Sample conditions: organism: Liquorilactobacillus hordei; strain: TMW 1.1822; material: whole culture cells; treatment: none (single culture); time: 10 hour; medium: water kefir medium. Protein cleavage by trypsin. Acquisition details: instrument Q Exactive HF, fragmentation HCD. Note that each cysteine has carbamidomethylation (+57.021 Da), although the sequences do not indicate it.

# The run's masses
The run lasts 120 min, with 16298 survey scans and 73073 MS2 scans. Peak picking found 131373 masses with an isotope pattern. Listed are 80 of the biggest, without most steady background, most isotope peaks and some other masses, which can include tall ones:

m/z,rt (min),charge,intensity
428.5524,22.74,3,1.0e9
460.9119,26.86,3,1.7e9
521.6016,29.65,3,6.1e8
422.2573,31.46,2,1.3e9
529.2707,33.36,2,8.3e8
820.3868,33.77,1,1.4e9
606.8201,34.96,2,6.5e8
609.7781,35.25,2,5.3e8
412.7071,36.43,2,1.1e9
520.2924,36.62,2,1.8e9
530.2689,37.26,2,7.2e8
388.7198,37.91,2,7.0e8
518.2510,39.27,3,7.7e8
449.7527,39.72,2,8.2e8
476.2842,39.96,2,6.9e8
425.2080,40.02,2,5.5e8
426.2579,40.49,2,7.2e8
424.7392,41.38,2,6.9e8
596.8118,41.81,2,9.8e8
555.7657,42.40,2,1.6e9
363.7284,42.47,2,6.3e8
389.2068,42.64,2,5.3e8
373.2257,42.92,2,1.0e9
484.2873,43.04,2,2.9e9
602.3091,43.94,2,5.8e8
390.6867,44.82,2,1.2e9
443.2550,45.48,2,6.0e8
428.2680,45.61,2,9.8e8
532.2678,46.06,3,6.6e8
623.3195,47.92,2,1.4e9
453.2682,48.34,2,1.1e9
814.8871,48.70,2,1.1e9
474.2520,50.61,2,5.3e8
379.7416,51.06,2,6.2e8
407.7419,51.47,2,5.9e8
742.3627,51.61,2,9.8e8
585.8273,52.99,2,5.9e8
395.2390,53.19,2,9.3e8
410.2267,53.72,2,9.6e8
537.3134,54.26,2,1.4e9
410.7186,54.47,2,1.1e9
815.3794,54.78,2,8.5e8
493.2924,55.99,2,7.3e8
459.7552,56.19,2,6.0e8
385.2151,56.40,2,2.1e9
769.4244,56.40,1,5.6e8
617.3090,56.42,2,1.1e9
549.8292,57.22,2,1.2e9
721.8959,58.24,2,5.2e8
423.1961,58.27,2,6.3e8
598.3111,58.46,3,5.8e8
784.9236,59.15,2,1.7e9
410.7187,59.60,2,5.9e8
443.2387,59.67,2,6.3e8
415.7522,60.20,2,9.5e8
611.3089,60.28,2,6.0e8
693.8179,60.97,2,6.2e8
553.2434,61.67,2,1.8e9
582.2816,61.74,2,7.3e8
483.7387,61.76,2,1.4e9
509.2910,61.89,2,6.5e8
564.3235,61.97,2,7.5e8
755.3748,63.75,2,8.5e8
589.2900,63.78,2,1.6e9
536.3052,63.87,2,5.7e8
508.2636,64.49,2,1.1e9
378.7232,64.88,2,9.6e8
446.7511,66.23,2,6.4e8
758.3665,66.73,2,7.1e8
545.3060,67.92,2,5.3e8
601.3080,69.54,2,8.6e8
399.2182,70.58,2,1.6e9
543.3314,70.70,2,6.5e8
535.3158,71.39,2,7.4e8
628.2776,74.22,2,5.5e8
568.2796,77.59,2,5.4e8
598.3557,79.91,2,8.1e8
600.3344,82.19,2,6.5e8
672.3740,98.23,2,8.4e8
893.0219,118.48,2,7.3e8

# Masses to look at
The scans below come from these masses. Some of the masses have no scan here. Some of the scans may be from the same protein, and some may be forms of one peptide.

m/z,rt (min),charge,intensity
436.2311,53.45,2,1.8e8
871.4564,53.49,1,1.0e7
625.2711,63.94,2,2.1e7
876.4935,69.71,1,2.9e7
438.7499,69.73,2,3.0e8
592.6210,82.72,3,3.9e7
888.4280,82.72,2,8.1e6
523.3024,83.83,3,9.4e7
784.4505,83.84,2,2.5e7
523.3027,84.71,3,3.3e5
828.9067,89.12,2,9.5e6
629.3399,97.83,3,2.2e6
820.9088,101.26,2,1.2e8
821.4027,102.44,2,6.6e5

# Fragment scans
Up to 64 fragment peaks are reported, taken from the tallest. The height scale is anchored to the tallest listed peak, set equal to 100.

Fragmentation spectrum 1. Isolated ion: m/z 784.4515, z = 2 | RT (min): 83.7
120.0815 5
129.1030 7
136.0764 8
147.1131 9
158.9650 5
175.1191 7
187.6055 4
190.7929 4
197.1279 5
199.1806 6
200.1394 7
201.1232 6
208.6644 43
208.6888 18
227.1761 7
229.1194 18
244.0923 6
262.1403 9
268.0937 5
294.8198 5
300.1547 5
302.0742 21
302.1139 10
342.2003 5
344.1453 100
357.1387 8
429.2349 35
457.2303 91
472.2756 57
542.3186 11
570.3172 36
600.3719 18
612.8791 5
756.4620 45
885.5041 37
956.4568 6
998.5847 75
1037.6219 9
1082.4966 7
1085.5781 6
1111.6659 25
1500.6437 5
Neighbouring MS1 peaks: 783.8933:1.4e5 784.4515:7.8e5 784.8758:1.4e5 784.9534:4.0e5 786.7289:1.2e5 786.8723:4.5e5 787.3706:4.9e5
Assignments: 344.15: b3 | 457.23: b4 | 998.58: y9 | 472.28: y4 | 756.46: y7 | 885.50: y8 | 570.32: b5 | 429.23: a4 | 1111.67: y10 | 229.12: b2 | 600.37: y5 | 542.32: a5 | 147.11: y1 | 262.14: y2 | 227.18: LI internal | 129.10: y1-H2O | 201.12: a2 | 199.18: LI-CO internal | 612.88: y11++ | 300.15: IEG internal | 342.20: DLI internal
Potential peptides:
#1 IDDLIIEGVKPLDK	0.99

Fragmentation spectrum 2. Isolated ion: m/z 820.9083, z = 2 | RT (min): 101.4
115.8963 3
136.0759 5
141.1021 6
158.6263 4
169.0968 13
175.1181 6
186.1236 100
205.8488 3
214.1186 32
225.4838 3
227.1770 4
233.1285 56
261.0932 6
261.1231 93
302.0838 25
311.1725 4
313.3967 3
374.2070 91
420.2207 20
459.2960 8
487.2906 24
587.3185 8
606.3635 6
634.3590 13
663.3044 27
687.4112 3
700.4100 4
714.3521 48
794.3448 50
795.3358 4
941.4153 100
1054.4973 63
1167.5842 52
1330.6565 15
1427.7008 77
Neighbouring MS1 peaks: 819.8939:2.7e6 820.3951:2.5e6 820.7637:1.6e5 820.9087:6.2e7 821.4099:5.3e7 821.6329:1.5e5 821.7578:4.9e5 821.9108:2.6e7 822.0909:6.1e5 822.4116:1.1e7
Assignments: 186.12: a2 | 941.42: y8 | 261.12: PY internal | 374.21: PYL internal | 1427.70: y12 | 1054.50: y9 | 233.13: PY-CO internal | 1167.58: y10 | 794.34: y7 | 714.35: y12++ | 214.12: b2 | 663.30: y6 | 487.29: PYLL internal | 420.22: y4 | 1330.66: y11 | 634.36: PYLLF internal | 587.32: b5 | 175.12: y1 | 136.08: imm. Y | 311.17: b3 | 700.41: b6 | 227.18: LL internal
Potential peptides:
#1 NVPYLLFMNEGSTR	0.99

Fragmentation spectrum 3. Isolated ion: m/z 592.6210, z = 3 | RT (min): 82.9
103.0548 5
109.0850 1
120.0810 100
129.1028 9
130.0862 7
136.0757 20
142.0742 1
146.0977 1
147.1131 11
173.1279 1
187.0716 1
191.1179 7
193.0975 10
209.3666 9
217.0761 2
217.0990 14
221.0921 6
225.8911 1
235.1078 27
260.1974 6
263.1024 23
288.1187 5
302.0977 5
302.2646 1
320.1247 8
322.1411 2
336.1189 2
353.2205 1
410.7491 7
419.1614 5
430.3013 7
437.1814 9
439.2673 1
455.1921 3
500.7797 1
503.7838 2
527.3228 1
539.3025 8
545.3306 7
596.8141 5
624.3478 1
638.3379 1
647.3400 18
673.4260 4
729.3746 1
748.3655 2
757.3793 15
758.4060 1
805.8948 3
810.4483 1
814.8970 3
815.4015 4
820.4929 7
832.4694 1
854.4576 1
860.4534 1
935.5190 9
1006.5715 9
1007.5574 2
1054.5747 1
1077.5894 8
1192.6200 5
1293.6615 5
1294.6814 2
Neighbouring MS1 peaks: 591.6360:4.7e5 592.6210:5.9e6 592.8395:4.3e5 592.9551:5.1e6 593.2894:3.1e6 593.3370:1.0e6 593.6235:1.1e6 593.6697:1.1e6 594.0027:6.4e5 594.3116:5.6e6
Assignments: 120.08: imm. F | 235.11: a2 | 263.10: b2 | 136.08: imm. Y | 647.34: y12++ | 757.38: y14++ | 147.11: y1 | 193.10: GY-CO internal | 1006.57: y9 | 129.10: y1-H2O | 935.52: y8 | 1077.59: y10 | 320.12: b3 | 539.30: y10++ | 430.30: y4 | 410.75: y7++ | 545.33: y5 | 820.49: y7 | 130.09: y1-NH3 | 221.09: GY internal | 260.20: y2 | 1192.62: y11 | 288.12: TDA internal | 596.81: y11++ | 1293.66: y12 | 673.43: y6 | 815.40: y15++ M+1 | 814.90: y15++ | 805.89: y15-H2O++ | 336.12: DGY internal | 322.14: GYT internal | 748.37: y14-H2O++ | 503.78: y9++ | 527.32: y5-H2O | 187.07: DA internal | 638.34: y12-H2O++
Potential peptides:
#1 FDGYTDAADFKDGLLK	0.99

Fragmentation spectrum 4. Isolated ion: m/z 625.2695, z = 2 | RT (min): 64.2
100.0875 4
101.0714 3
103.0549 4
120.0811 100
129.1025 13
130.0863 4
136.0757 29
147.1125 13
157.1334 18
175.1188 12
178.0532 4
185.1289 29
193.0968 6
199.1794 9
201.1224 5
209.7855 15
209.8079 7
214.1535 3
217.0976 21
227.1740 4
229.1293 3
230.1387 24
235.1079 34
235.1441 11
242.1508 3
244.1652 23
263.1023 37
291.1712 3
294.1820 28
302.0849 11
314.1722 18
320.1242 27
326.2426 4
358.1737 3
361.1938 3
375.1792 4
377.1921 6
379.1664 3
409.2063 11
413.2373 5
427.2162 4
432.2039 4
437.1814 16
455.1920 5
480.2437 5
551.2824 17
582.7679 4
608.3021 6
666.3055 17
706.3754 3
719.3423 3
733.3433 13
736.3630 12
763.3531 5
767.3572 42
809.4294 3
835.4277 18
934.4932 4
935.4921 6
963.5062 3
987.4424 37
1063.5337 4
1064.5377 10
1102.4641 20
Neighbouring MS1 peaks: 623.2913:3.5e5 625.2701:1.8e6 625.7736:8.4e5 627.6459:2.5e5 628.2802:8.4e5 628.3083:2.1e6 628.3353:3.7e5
Against scan 3, the neutral mass is about 526.32 Da lighter. Shared peaks include that scan's b2, b3 and y1. Moved by the same mass: scan 3's y7 to 294.18 (y2 here), y8 to 409.21 (y3 here), y9 to 480.24 (y4 here), y10 to 551.28 (y5 here), y11 to 666.31 (y6 here).
Assignments: 120.08: imm. F | 767.36: y7 | 263.10: b2 | 987.44: y9 | 235.11: a2 | 136.08: imm. Y | 294.18: y2 | 320.12: b3 | 1102.46: y10 | 551.28: y5 | 666.31: y6 | 147.11: y1 | 129.10: y1-H2O | 409.21: y3 | 480.24: y4 | 375.18: y7-H2O++ | 130.09: y1-NH3
Potential peptides:
#1 FDGYTDAADFK	0.99
Probable second peptide in the scan: LAEVVQNFAEK/2 at m/z 624.34, with 185.13: b2 | 314.17: b3 | 413.24: b4 | 608.30: y5 | 736.36: y6 | 835.43: y7 | 934.49: y8 | 1063.53: y9

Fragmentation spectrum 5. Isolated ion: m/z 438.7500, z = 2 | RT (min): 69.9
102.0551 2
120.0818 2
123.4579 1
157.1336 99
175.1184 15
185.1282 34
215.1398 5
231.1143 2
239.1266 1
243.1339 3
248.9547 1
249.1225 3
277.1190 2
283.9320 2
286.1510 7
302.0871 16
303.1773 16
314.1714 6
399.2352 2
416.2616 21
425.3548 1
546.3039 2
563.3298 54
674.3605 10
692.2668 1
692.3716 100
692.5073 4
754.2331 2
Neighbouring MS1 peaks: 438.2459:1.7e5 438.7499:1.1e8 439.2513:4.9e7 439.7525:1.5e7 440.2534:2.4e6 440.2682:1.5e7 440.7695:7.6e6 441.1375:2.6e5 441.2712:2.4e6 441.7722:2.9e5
Assignments: 692.37: y5 | 157.13: a2 | 563.33: y4 | 185.13: b2 | 416.26: y3 | 303.18: y2 | 175.12: y1 | 674.36: y5-H2O | 286.15: y2-NH3 | 314.17: b3 | 215.14: LE-CO internal | 243.13: LE internal | 249.12: EF-CO internal | 399.24: y3-NH3 | 277.12: EF internal | 546.30: y4-NH3 | 102.06: imm. E | 120.08: imm. F
Potential peptides:
#1 ALEFLQR	0.99

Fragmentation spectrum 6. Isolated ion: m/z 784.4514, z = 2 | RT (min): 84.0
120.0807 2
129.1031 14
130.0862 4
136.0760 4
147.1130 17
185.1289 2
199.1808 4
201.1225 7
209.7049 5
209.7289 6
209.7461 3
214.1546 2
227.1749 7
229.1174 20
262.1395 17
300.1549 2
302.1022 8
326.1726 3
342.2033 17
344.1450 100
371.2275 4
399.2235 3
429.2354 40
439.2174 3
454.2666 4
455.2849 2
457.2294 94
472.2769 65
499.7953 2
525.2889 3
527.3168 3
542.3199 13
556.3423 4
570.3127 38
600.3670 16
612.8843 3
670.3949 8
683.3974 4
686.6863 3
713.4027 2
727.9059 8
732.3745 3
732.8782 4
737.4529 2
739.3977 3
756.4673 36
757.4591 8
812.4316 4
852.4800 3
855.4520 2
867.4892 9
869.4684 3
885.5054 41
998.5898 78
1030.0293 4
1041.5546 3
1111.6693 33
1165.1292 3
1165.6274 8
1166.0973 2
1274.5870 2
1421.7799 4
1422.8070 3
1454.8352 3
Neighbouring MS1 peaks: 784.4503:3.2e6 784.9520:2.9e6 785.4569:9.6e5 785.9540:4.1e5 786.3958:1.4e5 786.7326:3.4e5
The same precursor as scan 1 and at about the same time. The peaks in common include that scan's y2, y4, y5, y7, y8, y9, y10 and y11++.
Assignments: 344.15: b3 | 457.23: b4 | 998.59: y9 | 472.28: y4 | 885.51: y8 | 429.24: a4 | 570.31: b5 | 756.47: y7 | 1111.67: y10 | 229.12: b2 | 262.14: y2 | 147.11: y1 | 342.20: DLI internal | 600.37: y5 | 129.10: y1-H2O | 542.32: a5 | 867.49: y8-H2O | 727.91: y13++ | 670.39: y12++ | 201.12: a2 | 227.17: LI internal | 199.18: LI-CO internal | 1421.78: b13 | 130.09: y1-NH3 | 454.27: y4-H2O | 683.40: b6 | 556.34: y10++ | 812.43: b7 | 612.88: y11++ | 399.22: IEGV internal | 326.17: PLD internal | 869.47: b8 | 439.22: b4-H2O | 1454.84: y13 | 300.15: IEG internal | 455.28: DLII internal | 499.80: y9++
Potential peptides:
#1 IDDLIIEGVKPLDK	0.99

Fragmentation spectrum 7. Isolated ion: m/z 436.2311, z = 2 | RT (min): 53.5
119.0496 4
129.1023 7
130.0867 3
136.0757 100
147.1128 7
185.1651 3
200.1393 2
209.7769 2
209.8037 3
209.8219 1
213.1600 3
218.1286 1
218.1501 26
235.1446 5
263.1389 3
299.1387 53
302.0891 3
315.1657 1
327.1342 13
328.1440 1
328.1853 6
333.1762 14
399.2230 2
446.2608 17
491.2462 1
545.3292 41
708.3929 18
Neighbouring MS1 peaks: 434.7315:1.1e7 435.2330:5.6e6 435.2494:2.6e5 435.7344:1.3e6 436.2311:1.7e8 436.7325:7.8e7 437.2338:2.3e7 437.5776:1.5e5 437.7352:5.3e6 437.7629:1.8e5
Assignments: 136.08: imm. Y | 299.14: a2 | 545.33: y5 | 218.15: y2 | 708.39: y6 | 446.26: y4 | 333.18: y3 | 327.13: b2 | 129.10: y1-H2O | 147.11: y1 | 328.19: VLD internal | 235.14: YV-CO internal | 263.14: YV internal | 213.16: VL internal | 130.09: y1-NH3 | 185.17: VL-CO internal | 399.22: VLDA internal | 200.14: y2-H2O | 491.25: YVLD internal | 315.17: y3-H2O
Potential peptides:
#1 YYVLDAK	0.99

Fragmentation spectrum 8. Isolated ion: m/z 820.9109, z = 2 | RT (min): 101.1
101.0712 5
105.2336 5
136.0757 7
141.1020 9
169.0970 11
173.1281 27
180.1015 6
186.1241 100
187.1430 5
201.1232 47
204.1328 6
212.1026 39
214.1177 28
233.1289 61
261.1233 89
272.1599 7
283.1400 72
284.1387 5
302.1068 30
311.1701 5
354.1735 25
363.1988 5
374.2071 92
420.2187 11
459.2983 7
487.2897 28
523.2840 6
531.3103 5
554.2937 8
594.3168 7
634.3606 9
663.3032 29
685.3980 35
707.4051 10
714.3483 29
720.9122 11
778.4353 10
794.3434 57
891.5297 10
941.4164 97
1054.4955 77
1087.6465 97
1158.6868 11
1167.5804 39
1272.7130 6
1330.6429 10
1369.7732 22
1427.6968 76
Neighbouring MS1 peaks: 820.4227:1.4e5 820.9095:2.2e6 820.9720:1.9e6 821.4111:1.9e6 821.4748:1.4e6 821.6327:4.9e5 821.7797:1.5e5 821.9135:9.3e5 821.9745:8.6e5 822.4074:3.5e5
Same precursor as scan 2 and at about the same time. Recurring here: that scan's y6, y7, y8, y9, y10, y11, y12 and y12++.
Assignments: 186.12: a2 | 941.42: y8 | 374.21: PYL internal | 261.12: PY internal | 1054.50: y9 | 1427.70: y12 | 233.13: PY-CO internal | 794.34: y7 | 1167.58: y10 | 663.30: y6 | 714.35: y12++ | 214.12: b2 | 487.29: PYLL internal | 420.22: y4 | 1330.64: y11 | 634.36: PYLLF internal | 136.08: imm. Y | 363.20: y3 | 311.17: b3
Potential peptides:
#1 NVPYLLFMNEGSTR	0.99
Probable second peptide in the scan: SIAPNAPVIALAGYVGK/2 at m/z 820.97, with 201.12: b2 | 204.13: y2 | 272.16: b3 | 523.28: y5 | 554.29: b6 | 707.41: y7 | 891.53: y9 | 1087.65: y11 | 1158.69: y12 | 1369.77: y14

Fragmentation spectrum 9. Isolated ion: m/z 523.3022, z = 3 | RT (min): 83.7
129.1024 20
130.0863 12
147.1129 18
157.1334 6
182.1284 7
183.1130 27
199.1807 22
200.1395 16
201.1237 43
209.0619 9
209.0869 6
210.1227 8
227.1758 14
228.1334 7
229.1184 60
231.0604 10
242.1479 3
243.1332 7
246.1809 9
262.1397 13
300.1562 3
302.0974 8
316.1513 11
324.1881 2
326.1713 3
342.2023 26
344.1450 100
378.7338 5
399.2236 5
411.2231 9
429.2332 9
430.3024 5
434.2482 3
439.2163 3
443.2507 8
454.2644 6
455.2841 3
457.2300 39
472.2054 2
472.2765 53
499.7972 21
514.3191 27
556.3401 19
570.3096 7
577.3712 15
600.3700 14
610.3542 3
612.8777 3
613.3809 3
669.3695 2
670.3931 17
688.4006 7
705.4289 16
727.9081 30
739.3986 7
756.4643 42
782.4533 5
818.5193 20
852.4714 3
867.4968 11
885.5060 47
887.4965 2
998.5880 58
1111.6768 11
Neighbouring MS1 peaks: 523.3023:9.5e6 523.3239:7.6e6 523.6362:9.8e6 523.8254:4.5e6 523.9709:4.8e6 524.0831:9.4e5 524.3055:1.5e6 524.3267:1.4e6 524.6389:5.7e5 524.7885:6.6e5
The same neutral mass as scan 6, at another charge and at about the same time. Shared peaks include scan 6's y8, y9, y9++, y10, y10++, y11++, y12++ and y13++.
Assignments: 344.15: b3 | 229.12: b2 | 998.59: y9 | 472.28: y4 | 885.51: y8 | 201.12: a2 | 756.46: y7 | 457.23: b4 | 727.91: y13++ | 342.20: DLI internal | 199.18: LI-CO internal | 499.80: y9++ | 129.10: y1-H2O | 556.34: y10++ | 147.11: y1 | 670.39: y12++ | 600.37: y5 | 227.18: LI internal | 262.14: y2 | 130.09: y1-NH3 | 1111.68: y10 | 316.15: a3 | 867.50: y8-H2O | 231.06: DD internal | 429.23: a4 | 443.25: y8++ | 243.13: IE internal | 570.31: b5 | 454.26: y4-H2O | 399.22: IEGV internal | 378.73: y7++ | 613.38: y11++ M+1 | 612.88: y11++ | 326.17: PLD internal | 439.22: b4-H2O | 434.25: y8-H2O++ | 300.16: IEG internal | 455.28: DLII internal
Potential peptides:
#1 IDDLIIEGVKPLDK	0.99

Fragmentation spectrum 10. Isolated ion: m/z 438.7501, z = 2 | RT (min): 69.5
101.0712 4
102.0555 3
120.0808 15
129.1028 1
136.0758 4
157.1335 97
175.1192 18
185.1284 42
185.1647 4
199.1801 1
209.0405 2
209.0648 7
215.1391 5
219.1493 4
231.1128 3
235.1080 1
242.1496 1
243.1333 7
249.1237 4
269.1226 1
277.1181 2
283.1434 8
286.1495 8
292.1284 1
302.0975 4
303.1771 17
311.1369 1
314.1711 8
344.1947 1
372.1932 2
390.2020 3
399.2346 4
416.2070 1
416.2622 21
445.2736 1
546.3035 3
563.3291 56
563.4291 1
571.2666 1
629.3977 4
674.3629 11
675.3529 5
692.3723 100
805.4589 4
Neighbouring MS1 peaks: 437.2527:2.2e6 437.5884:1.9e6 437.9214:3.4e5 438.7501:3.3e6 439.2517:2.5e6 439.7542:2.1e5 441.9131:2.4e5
Same precursor as scan 5 and at about the same time. The peaks in common include scan 5's b2, b3, y1, y2, y3, y4 and y5.
Assignments: 692.37: y5 | 157.13: a2 | 563.33: y4 | 185.13: b2 | 416.26: y3 | 175.12: y1 | 303.18: y2 | 120.08: imm. F | 674.36: y5-H2O | 314.17: b3 | 286.15: y2-NH3 | 243.13: LE internal | 675.35: y5-NH3 | 215.14: LE-CO internal | 249.12: EF-CO internal | 399.23: y3-NH3 | 101.07: imm. Q | 805.46: y6 | 102.06: imm. E | 546.30: y4-NH3 | 390.20: LEF internal | 277.12: EF internal | 372.19: LEF-H2O internal | 242.15: LQ internal
Potential peptides:
#1 ALEFLQR	0.99

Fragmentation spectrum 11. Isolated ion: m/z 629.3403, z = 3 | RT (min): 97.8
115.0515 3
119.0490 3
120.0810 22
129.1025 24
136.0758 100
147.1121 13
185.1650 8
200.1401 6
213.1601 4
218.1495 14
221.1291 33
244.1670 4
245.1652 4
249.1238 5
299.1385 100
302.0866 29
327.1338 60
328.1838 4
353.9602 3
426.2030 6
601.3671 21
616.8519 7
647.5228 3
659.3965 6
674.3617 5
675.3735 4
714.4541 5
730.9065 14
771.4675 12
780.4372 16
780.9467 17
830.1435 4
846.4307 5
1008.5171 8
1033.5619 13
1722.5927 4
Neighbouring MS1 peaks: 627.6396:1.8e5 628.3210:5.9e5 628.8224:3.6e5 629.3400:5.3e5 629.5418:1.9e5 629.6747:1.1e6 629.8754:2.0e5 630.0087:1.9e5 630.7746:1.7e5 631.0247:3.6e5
Relative to scan 7, the neutral mass is about 1014.55 Da heavier. Recurring here: scan 7's b2, y1 and y2.
Assignments: 136.08: imm. Y | 299.14: a2 | 327.13: b2 | 129.10: y1-H2O | 120.08: imm. F | 601.37: y6 | 780.44: y15++ | 730.91: y14++ | 218.15: y2 | 1033.56: y10 | 147.11: y1 | 771.47: y8 | 185.17: VL-CO internal | 616.85: y12++ | 200.14: y2-H2O | 426.20: b3 | 674.36: y13++ | 714.45: y7 | 328.18: VLD internal | 213.16: VL internal
Potential peptides:
#1 YYVLDAKDFGIGNVIAK	0.99

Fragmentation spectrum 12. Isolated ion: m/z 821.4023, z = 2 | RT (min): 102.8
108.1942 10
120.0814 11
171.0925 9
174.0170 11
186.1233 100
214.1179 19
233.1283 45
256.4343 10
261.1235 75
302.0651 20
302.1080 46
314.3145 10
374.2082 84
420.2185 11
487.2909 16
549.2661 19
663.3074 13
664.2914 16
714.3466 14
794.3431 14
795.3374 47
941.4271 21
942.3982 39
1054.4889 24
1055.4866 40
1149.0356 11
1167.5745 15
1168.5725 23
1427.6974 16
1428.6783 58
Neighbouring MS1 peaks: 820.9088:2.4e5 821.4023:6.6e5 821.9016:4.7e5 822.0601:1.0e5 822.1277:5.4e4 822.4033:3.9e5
Relative to scan 8, this peptide measures about 0.98 Da heavier. Recurring here: that scan's b2 and y4. Shifted by that mass: scan 8's y6 to 664.29, y7 to 795.34, y8 to 942.40, y9 to 1055.49, y10 to 1168.57.
Assignments: 186.12: a2 | 374.21: PYL internal | 261.12: PY internal | 1428.68: y12 | 795.34: y7 | 233.13: PY-CO internal | 1055.49: y9 | 942.40: y8 | 1168.57: y10 | 214.12: b2 | 549.27: y5 | 487.29: PYLL internal | 664.29: y6 | 120.08: imm. F | 420.22: y4
Potential peptides:
#1 NVPYLLFMN[Deamidated]EGSTR	0.98

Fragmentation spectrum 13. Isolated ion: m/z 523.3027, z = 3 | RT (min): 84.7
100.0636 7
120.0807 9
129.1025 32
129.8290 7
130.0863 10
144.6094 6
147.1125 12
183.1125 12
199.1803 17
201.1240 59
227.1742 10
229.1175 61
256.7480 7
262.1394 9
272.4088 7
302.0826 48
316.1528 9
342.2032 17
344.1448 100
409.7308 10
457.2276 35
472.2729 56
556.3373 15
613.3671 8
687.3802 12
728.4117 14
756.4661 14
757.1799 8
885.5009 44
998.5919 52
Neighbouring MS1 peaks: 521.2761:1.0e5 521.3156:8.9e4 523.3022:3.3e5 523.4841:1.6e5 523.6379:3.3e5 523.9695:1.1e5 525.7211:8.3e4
The same precursor as scan 9. The peaks in common include scan 9's b4, y1, y2, y4, y7, y8, y9 and y10++.
Assignments: 344.14: b3 | 229.12: b2 | 201.12: a2 | 472.27: y4 | 998.59: y9 | 885.50: y8 | 457.23: b4 | 129.10: y1-H2O | 199.18: LI-CO internal | 342.20: DLI internal | 556.34: y10++ | 756.47: y7 | 147.11: y1 | 130.09: y1-NH3 | 227.17: LI internal | 262.14: y2 | 316.15: a3
Potential peptides:
#1 IDDLIIEGVKPLDK	0.99

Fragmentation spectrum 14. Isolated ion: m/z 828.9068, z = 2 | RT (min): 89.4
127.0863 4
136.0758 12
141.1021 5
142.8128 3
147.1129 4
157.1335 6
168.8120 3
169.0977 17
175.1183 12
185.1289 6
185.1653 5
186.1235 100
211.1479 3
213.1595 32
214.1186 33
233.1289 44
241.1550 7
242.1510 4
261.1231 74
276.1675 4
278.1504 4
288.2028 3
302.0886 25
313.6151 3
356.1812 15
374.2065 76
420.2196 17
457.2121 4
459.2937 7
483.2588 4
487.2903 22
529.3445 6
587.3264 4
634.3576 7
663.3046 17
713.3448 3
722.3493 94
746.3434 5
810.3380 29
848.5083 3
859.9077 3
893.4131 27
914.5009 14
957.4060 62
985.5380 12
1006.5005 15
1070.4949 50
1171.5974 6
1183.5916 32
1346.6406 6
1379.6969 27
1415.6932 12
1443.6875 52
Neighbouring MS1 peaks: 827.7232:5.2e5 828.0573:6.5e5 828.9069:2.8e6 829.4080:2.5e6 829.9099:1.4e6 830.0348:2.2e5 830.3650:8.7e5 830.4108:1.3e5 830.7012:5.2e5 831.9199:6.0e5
Relative to scan 8, the neutral mass is about 15.99 Da heavier. The peaks in common include that scan's b2, y4 and y6. Moved by the same mass: that scan's y7 to 810.34, y8 to 957.41, y9 to 1070.49, y10 to 1183.59, y11 to 1346.64.
Assignments: 186.12: a2 | 722.35: y12++ | 374.21: PYL internal | 261.12: PY internal | 957.41: y8 | 1443.69: y12 | 1070.49: y9 | 233.13: PY-CO internal | 214.12: b2 | 1183.59: y10 | 810.34: y7 | 893.41: y8-CH4SO | 1379.70: y12-CH4SO | 487.29: PYLL internal | 420.22: y4 | 663.30: y6 | 1006.50: y9-CH4SO | 175.12: y1 | 136.08: imm. Y | 634.36: PYLLF internal | 1346.64: y11 | 746.34: y7-CH4SO | 587.33: b5 | 457.21: b4-NH3 | 276.17: y2 | 713.34: y12-H2O++
Potential peptides:
#1 NVPYLLFM[Oxidation]NEGSTR	0.99

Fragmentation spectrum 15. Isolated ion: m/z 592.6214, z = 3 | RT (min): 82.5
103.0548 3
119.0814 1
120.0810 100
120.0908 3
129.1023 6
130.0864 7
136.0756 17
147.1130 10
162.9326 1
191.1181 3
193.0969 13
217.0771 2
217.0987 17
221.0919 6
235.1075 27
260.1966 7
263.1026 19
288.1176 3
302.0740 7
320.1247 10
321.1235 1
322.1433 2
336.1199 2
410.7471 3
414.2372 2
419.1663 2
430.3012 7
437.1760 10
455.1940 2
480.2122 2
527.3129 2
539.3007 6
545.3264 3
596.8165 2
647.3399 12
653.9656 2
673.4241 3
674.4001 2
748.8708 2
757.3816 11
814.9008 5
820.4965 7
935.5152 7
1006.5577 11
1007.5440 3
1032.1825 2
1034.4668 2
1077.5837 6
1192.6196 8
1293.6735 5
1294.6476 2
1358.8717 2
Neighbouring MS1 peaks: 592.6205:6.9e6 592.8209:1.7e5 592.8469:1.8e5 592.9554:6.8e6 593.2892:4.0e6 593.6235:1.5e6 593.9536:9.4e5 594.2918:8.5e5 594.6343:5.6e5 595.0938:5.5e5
The same precursor as scan 3 and at about the same time. The peaks in common include scan 3's y10, y10++, y11, y11++, y12, y12++, y14++ and y15++.
Assignments: 120.08: imm. F | 235.11: a2 | 263.10: b2 | 136.08: imm. Y | 193.10: GY-CO internal | 647.34: y12++ | 1006.56: y9 | 757.38: y14++ | 147.11: y1 | 320.12: b3 | 1192.62: y11 | 430.30: y4 | 820.50: y7 | 260.20: y2 | 935.52: y8 | 130.09: y1-NH3 | 1077.58: y10 | 221.09: GY internal | 129.10: y1-H2O | 539.30: y10++ | 1293.67: y12 | 814.90: y15++ | 288.12: TDA internal | 673.42: y6 | 545.33: y5 | 410.75: y7++ | 527.31: y5-H2O | 596.82: y11++ | 748.87: y14-NH3++ | 414.24: KDGL internal | 336.12: DGY internal
Potential peptides:
#1 FDGYTDAADFKDGLLK	0.99

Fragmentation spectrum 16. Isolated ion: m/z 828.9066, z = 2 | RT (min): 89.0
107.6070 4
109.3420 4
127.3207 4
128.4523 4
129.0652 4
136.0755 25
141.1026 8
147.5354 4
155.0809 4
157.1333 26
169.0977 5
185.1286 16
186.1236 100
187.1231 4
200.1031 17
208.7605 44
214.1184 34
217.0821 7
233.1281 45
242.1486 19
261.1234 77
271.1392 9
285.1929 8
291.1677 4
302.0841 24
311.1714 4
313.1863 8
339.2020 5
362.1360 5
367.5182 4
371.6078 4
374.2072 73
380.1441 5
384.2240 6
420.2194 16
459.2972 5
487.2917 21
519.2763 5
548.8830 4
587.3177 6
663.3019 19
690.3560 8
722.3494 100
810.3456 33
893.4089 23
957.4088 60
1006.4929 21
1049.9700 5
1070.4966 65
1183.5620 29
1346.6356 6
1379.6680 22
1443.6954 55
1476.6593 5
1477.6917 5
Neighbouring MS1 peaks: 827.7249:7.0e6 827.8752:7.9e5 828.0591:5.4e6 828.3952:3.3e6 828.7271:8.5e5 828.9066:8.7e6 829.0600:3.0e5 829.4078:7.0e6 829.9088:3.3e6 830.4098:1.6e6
The same precursor as scan 14 and at about the same time. Shared peaks include that scan's y4, y6, y7, y8, y9, y11, y12 and y12++.
Assignments: 186.12: a2 | 722.35: y12++ | 261.12: PY internal | 374.21: PYL internal | 1070.50: y9 | 957.41: y8 | 1443.70: y12 | 233.13: PY-CO internal | 214.12: b2 | 810.35: y7 | 1183.56: y10 | 136.08: imm. Y | 893.41: y8-CH4SO | 487.29: PYLL internal | 1006.49: y9-CH4SO | 663.30: y6 | 420.22: y4 | 1346.64: y11 | 587.32: b5 | 311.17: b3
Potential peptides:
#1 NVPYLLFM[Oxidation]NEGSTR	0.99
Probable second peptide in the scan: LAGAALDTYENESDIFNHDLSGK/3 at m/z 827.39, with 185.13: b2 | 242.15: b3 | 291.17: y3 | 313.19: b4 | 384.22: b5 | 519.28: y5

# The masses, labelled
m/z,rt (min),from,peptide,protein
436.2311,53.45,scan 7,YYVLDAK,Fructosamine deglycase (A0A3Q8CN03)
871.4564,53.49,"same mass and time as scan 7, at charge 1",YYVLDAK,Fructosamine deglycase (A0A3Q8CN03)
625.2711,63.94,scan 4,FDGYTDAADFK,Fructosamine deglycase (A0A3Q8CN03)
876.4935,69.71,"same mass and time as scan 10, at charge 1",ALEFLQR,Fructosamine deglycase (A0A3Q8CN03)
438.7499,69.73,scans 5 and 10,ALEFLQR,Fructosamine deglycase (A0A3Q8CN03)
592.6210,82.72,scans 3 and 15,FDGYTDAADFKDGLLK,Fructosamine deglycase (A0A3Q8CN03)
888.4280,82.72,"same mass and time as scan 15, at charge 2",FDGYTDAADFKDGLLK,Fructosamine deglycase (A0A3Q8CN03)
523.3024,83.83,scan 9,IDDLIIEGVKPLDK,Fructosamine deglycase (A0A3Q8CN03)
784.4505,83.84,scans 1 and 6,IDDLIIEGVKPLDK,Fructosamine deglycase (A0A3Q8CN03)
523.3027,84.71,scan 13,IDDLIIEGVKPLDK,Fructosamine deglycase (A0A3Q8CN03)
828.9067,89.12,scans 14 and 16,NVPYLLFM[Oxidation]NEGSTR,Fructosamine deglycase (A0A3Q8CN03)
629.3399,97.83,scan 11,YYVLDAKDFGIGNVIAK,Fructosamine deglycase (A0A3Q8CN03)
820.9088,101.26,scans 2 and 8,NVPYLLFMNEGSTR,Fructosamine deglycase (A0A3Q8CN03)
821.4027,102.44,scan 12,NVPYLLFMN[Deamidated]EGSTR,Fructosamine deglycase (A0A3Q8CN03)

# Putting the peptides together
- Scans 1, 2, 3, 4, 5, 6, 7, 8, 9, 10, 11, 12, 13, 14, 15 and 16: 7 peptides of Fructosamine deglycase (BSQ49_12115, A0A3Q8CN03, Liquorilactobacillus hordei). These scans cover residues 144-173, 235-248, 254-260 and 265-281 of its 323 residues.